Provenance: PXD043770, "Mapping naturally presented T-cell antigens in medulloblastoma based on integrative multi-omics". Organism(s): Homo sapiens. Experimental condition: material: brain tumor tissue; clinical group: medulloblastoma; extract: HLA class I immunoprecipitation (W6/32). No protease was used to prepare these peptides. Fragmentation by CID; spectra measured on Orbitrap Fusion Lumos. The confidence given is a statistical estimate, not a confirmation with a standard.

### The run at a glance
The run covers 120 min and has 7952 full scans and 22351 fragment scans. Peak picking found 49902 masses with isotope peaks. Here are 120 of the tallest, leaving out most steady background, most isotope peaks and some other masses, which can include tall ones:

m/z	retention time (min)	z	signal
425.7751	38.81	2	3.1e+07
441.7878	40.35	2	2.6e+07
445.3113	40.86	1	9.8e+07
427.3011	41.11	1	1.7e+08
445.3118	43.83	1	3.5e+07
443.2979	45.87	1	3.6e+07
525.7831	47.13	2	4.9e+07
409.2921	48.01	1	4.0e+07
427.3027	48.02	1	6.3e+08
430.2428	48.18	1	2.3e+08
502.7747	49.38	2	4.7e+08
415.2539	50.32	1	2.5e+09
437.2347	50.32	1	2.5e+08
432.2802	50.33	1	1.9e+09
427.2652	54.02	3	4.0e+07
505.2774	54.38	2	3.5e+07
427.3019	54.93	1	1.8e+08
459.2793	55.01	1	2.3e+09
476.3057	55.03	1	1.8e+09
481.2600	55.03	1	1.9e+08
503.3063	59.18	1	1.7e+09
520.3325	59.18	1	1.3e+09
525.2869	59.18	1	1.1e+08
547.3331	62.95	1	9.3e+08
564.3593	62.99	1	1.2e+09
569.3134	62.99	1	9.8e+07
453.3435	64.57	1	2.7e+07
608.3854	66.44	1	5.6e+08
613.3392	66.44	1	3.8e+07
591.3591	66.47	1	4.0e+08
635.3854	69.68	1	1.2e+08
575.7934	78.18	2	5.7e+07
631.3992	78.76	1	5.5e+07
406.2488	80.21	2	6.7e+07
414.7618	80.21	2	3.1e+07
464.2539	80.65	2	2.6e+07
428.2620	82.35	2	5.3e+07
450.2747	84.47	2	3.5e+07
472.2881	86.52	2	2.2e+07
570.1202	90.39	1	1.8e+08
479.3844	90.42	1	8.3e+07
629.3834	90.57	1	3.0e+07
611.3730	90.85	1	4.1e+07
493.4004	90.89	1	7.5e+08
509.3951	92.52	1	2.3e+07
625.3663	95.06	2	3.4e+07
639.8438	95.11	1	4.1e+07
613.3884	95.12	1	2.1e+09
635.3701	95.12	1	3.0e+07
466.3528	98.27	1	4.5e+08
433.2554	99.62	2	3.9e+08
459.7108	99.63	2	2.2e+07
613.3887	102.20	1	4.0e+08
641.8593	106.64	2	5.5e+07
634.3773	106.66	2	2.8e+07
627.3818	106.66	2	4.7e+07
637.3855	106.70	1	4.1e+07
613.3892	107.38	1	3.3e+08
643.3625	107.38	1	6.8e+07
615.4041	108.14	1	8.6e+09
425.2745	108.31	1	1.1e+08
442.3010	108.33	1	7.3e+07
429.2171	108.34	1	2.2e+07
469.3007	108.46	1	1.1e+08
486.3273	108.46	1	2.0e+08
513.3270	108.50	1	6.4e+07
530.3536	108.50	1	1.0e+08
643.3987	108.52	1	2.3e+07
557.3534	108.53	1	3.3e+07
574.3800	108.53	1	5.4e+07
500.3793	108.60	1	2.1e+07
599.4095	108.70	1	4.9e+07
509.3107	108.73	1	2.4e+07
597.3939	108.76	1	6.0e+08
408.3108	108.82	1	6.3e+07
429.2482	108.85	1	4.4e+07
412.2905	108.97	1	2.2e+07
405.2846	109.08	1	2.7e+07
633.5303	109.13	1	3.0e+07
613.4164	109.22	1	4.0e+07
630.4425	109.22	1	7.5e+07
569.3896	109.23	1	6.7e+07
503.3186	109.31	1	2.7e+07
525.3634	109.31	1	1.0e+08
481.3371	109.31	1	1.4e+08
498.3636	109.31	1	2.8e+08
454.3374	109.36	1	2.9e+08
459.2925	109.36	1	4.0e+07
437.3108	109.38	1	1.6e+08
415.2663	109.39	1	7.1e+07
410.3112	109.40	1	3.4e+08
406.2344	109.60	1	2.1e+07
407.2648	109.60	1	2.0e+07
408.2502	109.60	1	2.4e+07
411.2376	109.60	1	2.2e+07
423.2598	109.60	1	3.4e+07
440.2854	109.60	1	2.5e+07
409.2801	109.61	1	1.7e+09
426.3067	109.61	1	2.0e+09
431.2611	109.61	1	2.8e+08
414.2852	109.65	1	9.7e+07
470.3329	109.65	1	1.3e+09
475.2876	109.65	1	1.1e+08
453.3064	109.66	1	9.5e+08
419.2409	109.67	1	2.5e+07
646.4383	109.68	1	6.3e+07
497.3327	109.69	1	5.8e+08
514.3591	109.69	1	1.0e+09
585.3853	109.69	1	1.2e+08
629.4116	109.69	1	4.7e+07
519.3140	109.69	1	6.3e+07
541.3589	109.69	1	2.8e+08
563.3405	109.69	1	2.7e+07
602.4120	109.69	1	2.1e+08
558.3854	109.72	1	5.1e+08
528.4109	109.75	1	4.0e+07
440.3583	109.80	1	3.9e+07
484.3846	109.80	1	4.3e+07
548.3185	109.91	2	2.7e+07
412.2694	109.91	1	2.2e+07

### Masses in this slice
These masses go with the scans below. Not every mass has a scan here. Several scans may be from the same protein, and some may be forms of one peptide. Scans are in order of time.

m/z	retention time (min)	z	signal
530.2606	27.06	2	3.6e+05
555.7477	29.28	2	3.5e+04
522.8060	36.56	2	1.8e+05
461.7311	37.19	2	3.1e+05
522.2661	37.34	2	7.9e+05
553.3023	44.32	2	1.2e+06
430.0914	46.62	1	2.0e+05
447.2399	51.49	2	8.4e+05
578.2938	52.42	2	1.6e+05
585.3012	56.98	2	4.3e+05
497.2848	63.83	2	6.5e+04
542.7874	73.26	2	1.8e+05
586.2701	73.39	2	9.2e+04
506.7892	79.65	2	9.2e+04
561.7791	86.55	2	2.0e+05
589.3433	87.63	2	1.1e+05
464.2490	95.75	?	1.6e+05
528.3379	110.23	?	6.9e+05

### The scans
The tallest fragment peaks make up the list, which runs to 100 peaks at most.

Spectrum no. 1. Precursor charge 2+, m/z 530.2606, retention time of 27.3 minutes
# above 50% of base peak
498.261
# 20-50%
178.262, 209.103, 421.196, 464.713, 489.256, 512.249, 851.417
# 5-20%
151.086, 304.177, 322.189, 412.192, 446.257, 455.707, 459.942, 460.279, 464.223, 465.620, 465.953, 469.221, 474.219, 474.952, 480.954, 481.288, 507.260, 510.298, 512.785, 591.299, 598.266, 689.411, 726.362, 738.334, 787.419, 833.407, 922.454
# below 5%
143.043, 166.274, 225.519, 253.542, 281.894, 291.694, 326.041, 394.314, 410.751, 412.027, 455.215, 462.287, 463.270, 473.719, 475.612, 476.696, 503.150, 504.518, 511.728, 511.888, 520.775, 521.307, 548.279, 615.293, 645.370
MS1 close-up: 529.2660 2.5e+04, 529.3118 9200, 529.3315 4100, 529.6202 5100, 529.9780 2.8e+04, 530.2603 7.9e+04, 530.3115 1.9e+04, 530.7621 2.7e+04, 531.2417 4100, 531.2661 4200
Top hit: HALM(+15.99)EKDSL
Assignment confidence: 99%
Source protein: Regulator of G-protein signaling 5 (RGS5, O15539)
Explained peaks: {"209.103": "b2+", "304.177": "b3-H2O+", "322.189": "b3+", "412.192": "b7-H2O++", "421.196": "b7++", "455.707": "b8-H2O++", "464.713": "b8++", "469.221": "b4+", "498.261": "precursor-CH4SO++", "591.299": "y5+", "598.266": "b5+", "726.362": "b6+", "738.334": "y6+", "787.419": "y7-CH4SO+", "833.407": "y7-H2O+", "851.417": "y7+", "922.454": "y8+"}

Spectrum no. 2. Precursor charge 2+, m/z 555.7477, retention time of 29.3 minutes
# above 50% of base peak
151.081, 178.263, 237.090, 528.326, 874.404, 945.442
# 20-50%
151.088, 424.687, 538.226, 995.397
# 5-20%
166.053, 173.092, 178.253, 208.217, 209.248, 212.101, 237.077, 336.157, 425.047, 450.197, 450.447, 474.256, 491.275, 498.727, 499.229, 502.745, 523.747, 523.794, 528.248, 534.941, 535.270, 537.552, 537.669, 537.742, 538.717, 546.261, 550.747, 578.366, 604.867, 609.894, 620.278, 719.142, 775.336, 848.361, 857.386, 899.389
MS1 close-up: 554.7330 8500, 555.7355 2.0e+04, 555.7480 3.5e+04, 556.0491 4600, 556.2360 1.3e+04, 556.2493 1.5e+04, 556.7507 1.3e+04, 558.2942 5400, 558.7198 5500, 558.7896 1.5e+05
Top hit: NPPDHDVVAM(+15.99)
Assignment confidence: 99%
Source protein: Bromodomain-containing protein 2 (BRD2, P25440)
Explained peaks: {"166.053": "y1+", "173.092": "y2-CH4SO+", "212.101": "b2+", "237.090": "y2+", "336.157": "y3+", "450.197": "y8++", "498.727": "y9++", "499.229": "y9++ M+1", "523.747": "precursor-CH4SO++", "775.336": "b7+", "874.404": "b8+", "899.389": "y8+", "945.442": "b9+"}

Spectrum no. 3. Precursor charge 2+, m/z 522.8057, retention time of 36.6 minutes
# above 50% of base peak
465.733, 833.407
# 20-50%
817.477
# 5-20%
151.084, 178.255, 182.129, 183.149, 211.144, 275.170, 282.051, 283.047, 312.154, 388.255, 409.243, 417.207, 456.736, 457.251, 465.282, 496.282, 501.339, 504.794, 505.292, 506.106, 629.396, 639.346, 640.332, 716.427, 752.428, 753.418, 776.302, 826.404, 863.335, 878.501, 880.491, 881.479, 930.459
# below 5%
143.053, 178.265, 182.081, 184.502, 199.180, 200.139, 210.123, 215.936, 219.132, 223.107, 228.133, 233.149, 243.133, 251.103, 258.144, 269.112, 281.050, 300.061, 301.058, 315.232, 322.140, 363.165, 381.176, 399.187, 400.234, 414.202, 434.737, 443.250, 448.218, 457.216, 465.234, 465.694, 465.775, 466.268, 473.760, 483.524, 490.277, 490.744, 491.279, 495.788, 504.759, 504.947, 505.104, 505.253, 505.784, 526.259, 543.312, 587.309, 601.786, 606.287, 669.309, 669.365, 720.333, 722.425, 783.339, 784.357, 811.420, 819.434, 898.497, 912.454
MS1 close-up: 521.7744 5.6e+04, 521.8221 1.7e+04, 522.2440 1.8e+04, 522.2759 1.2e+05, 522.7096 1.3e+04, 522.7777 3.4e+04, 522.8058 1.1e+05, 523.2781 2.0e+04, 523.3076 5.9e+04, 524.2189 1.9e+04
Top hit: QVTSQILQK
Assignment confidence: 99%
Source protein: Hepatoma-derived growth factor-related protein 2 (HDGFL2, Q7Z4V5)
Explained peaks: {"200.139": "a2+", "210.123": "b2-H2O+", "228.133": "b2+", "258.144": "y2-NH3+", "275.170": "y2+", "312.154": "b3-NH3+", "388.255": "y3+", "399.187": "b4-NH3+", "400.234": "y7-H2O++", "409.243": "y7++", "501.339": "y4+", "526.259": "b5-H2O+", "629.396": "y5+", "639.346": "b6-H2O+", "640.332": "b6-NH3+", "716.427": "y6+", "752.428": "b7-H2O+", "753.418": "b7-NH3+", "817.477": "y7+", "880.491": "b8-H2O+", "881.479": "b8-NH3+", "898.497": "b8+"}

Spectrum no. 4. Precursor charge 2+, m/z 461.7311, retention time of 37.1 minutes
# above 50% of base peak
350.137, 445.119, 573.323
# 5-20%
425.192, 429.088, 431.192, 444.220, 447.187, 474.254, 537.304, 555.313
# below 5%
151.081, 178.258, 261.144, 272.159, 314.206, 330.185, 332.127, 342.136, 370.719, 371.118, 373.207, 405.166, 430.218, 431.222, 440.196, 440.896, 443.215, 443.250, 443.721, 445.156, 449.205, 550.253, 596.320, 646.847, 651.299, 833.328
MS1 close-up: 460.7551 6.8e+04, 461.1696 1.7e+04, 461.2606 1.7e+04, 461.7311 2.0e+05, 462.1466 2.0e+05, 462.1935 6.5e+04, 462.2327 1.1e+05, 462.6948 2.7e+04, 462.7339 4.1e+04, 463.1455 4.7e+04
Top hit: TAVTTVPSM(+15.99)
Assignment confidence: 99%
Source protein: Transmembrane protein 263 (TMEM263, Q8WUH6)
Explained peaks: {"272.159": "b3+", "332.127": "y3-H2O+", "350.137": "y3+", "373.207": "b4+", "431.192": "y4-H2O+", "449.205": "y4+", "474.254": "b5+", "550.253": "y5+", "555.313": "b6-H2O+", "573.323": "b6+", "651.299": "y6+"}

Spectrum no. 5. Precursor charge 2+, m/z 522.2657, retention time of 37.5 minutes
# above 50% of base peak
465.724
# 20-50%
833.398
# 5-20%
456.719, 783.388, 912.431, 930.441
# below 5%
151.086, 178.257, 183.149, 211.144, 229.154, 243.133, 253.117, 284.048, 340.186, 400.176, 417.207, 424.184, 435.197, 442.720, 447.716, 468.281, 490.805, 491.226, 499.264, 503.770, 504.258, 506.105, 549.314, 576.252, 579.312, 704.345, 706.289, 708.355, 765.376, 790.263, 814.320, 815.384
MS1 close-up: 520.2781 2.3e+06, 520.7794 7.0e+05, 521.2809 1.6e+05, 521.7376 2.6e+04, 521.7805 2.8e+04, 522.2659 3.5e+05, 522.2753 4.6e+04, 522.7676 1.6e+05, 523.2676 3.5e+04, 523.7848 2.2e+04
Top hit: LPEKEGEEL
Assignment confidence: 99%
Source protein: Caveolae-associated protein 1 (CAVIN1, Q6NZI2)
Explained peaks: {"183.149": "a2+", "211.144": "b2+", "243.133": "y2-H2O+", "340.186": "b3+", "447.716": "b8-H2O++", "456.719": "b8++", "465.724": "y8++", "468.281": "b4+", "576.252": "y5+", "579.312": "b5-H2O+", "704.345": "y6+", "765.376": "b7-H2O+", "783.388": "b7+", "815.384": "y7-H2O+", "912.431": "b8+", "930.441": "y8+"}

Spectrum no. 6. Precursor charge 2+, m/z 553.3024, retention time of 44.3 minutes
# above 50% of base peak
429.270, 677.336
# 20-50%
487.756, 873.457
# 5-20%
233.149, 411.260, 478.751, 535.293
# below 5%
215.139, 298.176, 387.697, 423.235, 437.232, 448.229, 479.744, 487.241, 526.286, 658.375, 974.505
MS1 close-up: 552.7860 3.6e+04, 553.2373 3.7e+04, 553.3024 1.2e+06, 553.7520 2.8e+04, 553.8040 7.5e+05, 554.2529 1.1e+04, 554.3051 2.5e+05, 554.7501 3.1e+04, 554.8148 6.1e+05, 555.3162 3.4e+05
Top hit: RYQTQPVTL
Assignment confidence: 99%
Source protein: Supervillin (SVIL, O95425)
Explained peaks: {"215.139": "y2-H2O+", "233.149": "y2+", "298.176": "PVT internal", "387.697": "b6++", "411.260": "y4-H2O+", "429.270": "y4+", "437.232": "b7++", "448.229": "b3+", "478.751": "b8-H2O++", "487.756": "b8++", "658.375": "y6+", "677.336": "b5+", "873.457": "b7+", "974.505": "b8+"}

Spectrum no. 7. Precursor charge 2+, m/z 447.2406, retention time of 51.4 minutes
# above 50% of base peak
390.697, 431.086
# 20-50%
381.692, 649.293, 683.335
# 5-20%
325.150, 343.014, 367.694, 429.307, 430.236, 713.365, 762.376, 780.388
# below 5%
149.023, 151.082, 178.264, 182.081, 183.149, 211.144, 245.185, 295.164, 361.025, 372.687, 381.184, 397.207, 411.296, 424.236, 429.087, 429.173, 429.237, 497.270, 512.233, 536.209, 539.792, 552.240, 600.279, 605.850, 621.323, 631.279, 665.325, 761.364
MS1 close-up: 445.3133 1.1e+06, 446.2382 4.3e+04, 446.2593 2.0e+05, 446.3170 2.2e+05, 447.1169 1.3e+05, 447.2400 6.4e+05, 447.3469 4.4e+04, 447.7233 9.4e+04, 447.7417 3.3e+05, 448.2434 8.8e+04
Top hit: LPGEDHIL
Assignment confidence: 99%
Source protein: Patatin-like phospholipase domain-containing protein 2 (PNPLA2, Q96AD5)
Explained peaks: {"183.149": "a2+", "211.144": "b2+", "245.185": "y2+", "325.150": "b6++", "372.687": "b7-H2O++", "381.692": "b7++", "390.697": "y7++", "397.207": "b4+", "497.270": "y4+", "512.233": "b5+", "536.209": "PGEDH internal", "631.279": "b6-H2O+", "649.293": "b6+", "665.325": "y6-H2O+", "683.335": "y6+", "762.376": "b7+", "780.388": "y7+"}

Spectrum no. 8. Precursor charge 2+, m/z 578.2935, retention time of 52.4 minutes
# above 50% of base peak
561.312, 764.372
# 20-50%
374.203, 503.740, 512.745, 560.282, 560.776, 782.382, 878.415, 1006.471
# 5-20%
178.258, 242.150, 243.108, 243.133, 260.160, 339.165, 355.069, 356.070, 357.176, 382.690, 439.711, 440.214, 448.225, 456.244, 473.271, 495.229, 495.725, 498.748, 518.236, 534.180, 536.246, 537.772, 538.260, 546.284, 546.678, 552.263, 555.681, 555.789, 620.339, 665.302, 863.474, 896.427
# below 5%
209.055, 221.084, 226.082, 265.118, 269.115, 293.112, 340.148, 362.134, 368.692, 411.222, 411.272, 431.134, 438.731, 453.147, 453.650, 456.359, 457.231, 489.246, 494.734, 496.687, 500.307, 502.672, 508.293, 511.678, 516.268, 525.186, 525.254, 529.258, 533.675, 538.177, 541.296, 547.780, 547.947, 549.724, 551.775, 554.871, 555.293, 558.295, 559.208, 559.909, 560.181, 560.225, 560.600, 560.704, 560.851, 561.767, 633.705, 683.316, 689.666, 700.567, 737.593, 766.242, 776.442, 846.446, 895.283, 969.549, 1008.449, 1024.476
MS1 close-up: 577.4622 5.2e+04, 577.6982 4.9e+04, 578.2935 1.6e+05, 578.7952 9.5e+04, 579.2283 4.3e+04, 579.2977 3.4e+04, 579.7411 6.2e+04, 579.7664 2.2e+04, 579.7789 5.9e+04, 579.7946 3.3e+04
Top hit: EYSRFVNQI
Assignment confidence: 99%
Source protein: KH homology domain-containing protein 4 (KHDC4, Q7Z7F0)
Explained peaks: {"242.150": "y2-H2O+", "243.108": "NQ internal", "243.133": "y2-NH3+", "260.160": "y2+", "265.118": "a2+", "293.112": "b2+", "357.176": "y3-NH3+", "362.134": "b3-H2O+", "374.203": "y3+", "382.690": "b6-H2O++", "439.711": "b7-H2O++", "440.214": "b7-H2O++ M+1", "456.244": "y4-NH3+", "473.271": "y4+", "489.246": "FVNQ internal", "503.740": "b8-H2O++", "512.745": "b8++", "518.236": "b4-H2O+", "536.246": "b4+", "620.339": "y5+", "665.302": "b5-H2O+", "683.316": "b5+", "764.372": "b6-H2O+", "776.442": "y6+", "782.382": "b6+", "846.446": "y7-NH3+", "863.474": "y7+", "878.415": "b7-H2O+", "896.427": "b7+", "1006.471": "b8-H2O+", "1024.476": "b8+"}

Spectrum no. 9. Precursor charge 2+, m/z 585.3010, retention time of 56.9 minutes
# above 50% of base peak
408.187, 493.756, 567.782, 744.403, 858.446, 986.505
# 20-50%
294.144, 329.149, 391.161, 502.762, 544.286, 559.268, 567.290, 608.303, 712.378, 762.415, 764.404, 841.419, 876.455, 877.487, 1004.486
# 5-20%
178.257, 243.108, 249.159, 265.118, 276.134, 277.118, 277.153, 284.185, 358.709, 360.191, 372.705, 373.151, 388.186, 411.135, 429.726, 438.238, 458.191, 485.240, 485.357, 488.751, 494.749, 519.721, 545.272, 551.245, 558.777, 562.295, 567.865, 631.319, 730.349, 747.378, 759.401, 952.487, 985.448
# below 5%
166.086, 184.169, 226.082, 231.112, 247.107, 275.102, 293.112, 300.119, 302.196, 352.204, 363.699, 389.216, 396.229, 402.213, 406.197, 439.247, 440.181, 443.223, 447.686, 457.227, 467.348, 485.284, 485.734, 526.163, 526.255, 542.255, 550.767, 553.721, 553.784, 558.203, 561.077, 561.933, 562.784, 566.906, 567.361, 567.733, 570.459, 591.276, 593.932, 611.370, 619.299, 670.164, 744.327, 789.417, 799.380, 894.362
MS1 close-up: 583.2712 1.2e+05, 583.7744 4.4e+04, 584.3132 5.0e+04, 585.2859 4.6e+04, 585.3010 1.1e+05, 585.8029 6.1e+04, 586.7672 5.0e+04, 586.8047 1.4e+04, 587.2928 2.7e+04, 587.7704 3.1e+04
Top hit: EYIRSLNQF
Assignment confidence: 99%
Source protein: Regulator of MON1-CCZ1 complex (RMC1, Q96DM3)
Explained peaks: {"166.086": "y1+", "243.108": "NQ internal", "249.159": "YI-CO internal", "265.118": "a2+", "275.102": "b2-H2O+", "276.134": "y2-H2O+", "277.118": "y2-NH3+", "277.153": "YI internal", "293.112": "b2+", "294.144": "y2+", "372.705": "b6-H2O++", "388.186": "b3-H2O+", "391.161": "y3-NH3+", "406.197": "b3+", "408.187": "y3+", "429.726": "b7-H2O++", "439.247": "y7++", "443.223": "SLNQ internal", "493.756": "b8-H2O++", "502.762": "b8++", "544.286": "b4-H2O+", "545.272": "b4-NH3+", "562.295": "b4+", "591.276": "y5-NH3+", "608.303": "y5+", "631.319": "b5-H2O+", "744.403": "b6-H2O+", "747.378": "y6-NH3+", "762.415": "b6+", "764.404": "y6+", "858.446": "b7-H2O+", "876.455": "b7+", "877.487": "y7+", "986.505": "b8-H2O+"}

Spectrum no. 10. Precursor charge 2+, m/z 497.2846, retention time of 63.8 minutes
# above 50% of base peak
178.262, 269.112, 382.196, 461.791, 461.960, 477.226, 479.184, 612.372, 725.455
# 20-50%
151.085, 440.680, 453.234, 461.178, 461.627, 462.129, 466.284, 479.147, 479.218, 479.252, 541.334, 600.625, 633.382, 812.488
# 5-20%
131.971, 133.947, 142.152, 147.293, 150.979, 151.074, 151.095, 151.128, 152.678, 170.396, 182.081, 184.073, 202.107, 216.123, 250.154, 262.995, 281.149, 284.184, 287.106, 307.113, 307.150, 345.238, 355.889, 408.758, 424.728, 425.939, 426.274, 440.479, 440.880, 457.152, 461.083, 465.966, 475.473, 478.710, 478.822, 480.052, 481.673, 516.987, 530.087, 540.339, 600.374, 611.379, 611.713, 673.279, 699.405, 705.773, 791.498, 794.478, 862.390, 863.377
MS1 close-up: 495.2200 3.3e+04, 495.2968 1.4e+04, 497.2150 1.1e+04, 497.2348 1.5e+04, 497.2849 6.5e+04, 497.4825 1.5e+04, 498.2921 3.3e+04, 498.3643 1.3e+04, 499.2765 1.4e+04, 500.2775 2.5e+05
Top hit: IVTQVAISY
Assignment confidence: 95%
Source protein: Membrane-bound glycerophospholipid O-acyltransferase 2 (MBOAT2, Q6ZWT7)
Explained peaks: {"182.081": "y1+", "269.112": "y2+", "382.196": "y3+", "453.234": "y4+", "541.334": "b5+", "612.372": "b6+", "725.455": "b7+", "794.478": "b8-H2O+", "812.488": "b8+"}

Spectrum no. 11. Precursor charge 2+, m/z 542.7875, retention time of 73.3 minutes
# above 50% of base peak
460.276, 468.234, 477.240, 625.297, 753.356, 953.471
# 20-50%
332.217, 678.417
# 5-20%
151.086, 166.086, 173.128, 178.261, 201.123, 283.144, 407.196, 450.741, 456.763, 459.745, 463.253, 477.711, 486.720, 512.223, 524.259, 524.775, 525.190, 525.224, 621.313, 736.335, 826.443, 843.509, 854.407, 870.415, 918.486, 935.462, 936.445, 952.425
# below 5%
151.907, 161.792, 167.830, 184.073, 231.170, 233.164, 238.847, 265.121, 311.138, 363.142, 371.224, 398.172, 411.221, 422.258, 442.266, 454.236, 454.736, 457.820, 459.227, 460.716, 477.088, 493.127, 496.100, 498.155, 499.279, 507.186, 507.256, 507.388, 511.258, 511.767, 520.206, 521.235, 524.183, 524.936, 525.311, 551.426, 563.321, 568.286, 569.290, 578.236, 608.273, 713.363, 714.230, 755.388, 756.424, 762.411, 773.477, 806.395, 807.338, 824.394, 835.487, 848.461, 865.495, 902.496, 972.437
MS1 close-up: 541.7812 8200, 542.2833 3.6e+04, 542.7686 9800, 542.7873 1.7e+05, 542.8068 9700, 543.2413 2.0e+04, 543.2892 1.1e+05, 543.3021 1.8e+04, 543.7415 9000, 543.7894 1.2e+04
Top hit: FYSNIQTVI
Assignment confidence: 99%
Source protein: DNA-directed RNA polymerase II subunit RPB1 (POLR2A, P24928)
Explained peaks: {"173.128": "TV-CO internal", "201.123": "TV internal", "231.170": "y2+", "283.144": "a2+", "311.138": "b2+", "332.217": "y3+", "398.172": "b3+", "442.266": "y4-H2O+", "460.276": "y4+", "608.273": "b5-NH3+", "625.297": "b5+", "736.335": "b6-NH3+", "753.356": "b6+", "756.424": "y7-H2O+", "854.407": "b7+", "935.462": "b8-H2O+", "936.445": "b8-NH3+", "953.471": "b8+"}

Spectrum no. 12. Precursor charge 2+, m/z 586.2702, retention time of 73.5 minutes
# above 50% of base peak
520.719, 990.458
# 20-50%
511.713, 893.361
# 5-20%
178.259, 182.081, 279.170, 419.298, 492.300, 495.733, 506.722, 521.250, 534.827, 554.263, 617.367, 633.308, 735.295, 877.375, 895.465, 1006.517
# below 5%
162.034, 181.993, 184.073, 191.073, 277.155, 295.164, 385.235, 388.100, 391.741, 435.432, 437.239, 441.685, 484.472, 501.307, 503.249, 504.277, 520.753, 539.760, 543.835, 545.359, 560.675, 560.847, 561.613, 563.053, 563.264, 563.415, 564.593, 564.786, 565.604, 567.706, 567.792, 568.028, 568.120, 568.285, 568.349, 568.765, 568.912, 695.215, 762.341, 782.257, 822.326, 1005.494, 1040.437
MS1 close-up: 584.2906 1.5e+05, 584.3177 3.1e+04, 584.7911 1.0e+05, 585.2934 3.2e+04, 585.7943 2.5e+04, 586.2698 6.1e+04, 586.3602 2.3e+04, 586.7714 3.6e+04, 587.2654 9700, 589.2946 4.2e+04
Top hit: M(+15.99)PFLQEDLY
Assignment confidence: 95%
Source protein: Supervillin (SVIL, O95425)
Explained peaks: {"182.081": "y1+", "277.155": "y2-H2O+", "295.164": "y2+", "633.308": "b5+", "762.341": "b6+", "877.375": "b7+", "990.458": "b8+"}

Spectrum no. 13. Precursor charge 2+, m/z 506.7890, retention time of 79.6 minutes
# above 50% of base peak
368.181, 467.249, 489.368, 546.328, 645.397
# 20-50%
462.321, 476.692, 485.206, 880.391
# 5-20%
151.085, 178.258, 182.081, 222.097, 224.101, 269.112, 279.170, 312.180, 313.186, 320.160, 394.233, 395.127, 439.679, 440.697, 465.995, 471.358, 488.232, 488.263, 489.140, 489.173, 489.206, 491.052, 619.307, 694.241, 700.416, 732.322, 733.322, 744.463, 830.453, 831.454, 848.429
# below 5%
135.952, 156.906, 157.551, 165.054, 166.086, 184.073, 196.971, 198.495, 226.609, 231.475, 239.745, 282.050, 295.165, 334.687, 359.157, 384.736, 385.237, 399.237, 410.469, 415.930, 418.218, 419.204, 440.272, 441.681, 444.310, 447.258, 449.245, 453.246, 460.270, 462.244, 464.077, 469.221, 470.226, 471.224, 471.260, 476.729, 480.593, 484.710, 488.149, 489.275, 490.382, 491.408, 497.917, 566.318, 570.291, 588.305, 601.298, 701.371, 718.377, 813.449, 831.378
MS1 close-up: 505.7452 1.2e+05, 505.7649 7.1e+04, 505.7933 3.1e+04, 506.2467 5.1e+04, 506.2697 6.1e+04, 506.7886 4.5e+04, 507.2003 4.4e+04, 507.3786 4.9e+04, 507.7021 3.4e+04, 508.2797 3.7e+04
Top hit: VYALVVVSY
Assignment confidence: 99%
Source protein: Oligosaccharyltransferase complex subunit OSTC (OSTC, Q9NRP0)
Explained peaks: {"182.081": "y1+", "269.112": "y2+", "368.181": "y3+", "447.258": "b4+", "467.249": "y4+", "546.328": "b5+", "566.318": "y5+", "645.397": "b6+", "744.463": "b7+"}

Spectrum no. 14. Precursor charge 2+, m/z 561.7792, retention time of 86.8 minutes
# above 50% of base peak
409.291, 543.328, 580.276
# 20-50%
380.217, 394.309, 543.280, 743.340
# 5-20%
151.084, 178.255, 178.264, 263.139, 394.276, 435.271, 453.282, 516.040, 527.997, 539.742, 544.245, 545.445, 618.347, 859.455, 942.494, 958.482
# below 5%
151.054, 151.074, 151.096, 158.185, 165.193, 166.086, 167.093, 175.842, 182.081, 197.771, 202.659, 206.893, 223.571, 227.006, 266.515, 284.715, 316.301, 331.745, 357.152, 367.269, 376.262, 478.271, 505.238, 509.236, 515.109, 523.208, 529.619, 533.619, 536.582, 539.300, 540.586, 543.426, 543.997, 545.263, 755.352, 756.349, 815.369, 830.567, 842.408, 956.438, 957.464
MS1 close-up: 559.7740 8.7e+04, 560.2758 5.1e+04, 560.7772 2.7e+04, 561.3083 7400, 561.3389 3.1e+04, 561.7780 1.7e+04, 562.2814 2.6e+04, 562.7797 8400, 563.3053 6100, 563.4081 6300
Top hit: VYPGYYLTF
Assignment confidence: 99%
Source protein: Membrane-bound glycerophospholipid O-acyltransferase 2 (MBOAT2, Q6ZWT7)
Explained peaks: {"166.086": "y1+", "263.139": "b2+", "380.217": "y3+", "543.280": "y4+", "580.276": "b5+", "743.340": "b6+", "842.408": "y7-H2O+", "957.464": "b8+"}

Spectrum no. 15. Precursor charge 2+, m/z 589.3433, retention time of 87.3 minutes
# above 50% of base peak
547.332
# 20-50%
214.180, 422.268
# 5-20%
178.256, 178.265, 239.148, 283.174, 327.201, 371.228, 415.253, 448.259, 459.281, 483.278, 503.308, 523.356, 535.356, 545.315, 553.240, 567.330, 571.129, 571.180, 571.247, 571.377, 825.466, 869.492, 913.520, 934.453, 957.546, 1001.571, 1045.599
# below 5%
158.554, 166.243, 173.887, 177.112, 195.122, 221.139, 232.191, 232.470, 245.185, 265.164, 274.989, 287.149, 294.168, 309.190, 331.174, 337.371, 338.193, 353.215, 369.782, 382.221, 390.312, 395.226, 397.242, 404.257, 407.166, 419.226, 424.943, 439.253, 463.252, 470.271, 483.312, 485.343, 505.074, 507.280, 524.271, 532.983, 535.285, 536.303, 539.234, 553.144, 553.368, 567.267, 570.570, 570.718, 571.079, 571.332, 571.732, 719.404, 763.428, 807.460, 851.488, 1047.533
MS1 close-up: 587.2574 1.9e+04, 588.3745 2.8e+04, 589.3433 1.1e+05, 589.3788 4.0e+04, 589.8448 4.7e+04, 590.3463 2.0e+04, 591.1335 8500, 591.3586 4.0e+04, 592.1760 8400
Top hit: unassigned

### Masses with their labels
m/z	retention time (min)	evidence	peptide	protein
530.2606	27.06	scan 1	HALM(+15.99)EKDSL	RGS5
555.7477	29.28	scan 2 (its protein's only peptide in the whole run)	NPPDHDVVAM(+15.99)	BRD2 (rests on one peptide)
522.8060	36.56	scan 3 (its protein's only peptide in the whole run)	QVTSQILQK	HDGFL2 (rests on one peptide)
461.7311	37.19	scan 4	TAVTTVPSM(+15.99)	TMEM263
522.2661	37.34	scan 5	LPEKEGEEL	CAVIN1
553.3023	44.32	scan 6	RYQTQPVTL	SVIL
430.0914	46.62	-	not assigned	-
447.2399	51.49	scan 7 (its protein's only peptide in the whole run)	LPGEDHIL	PNPLA2 (rests on one peptide)
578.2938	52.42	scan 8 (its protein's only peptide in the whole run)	EYSRFVNQI	KHDC4 (rests on one peptide)
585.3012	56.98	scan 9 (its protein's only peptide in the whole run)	EYIRSLNQF	RMC1 (rests on one peptide)
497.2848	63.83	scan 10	IVTQVAISY	MBOAT2
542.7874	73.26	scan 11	FYSNIQTVI	POLR2A
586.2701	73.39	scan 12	M(+15.99)PFLQEDLY	SVIL
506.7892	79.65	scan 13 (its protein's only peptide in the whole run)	VYALVVVSY	OSTC (rests on one peptide)
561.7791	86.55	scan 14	VYPGYYLTF	MBOAT2
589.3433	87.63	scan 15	not assigned	-
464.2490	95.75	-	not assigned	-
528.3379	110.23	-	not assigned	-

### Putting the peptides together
- Scans 6 and 12: 2 peptides of Supervillin (SVIL, O95425). These scans cover residues 849-857 and 2031-2039 of its 2214 residues.
- Scans 10 and 14: 2 peptides of Membrane-bound glycerophospholipid O-acyltransferase 2 (MBOAT2, Q6ZWT7). These scans cover residues 375-383 and 420-428 of its 520 residues.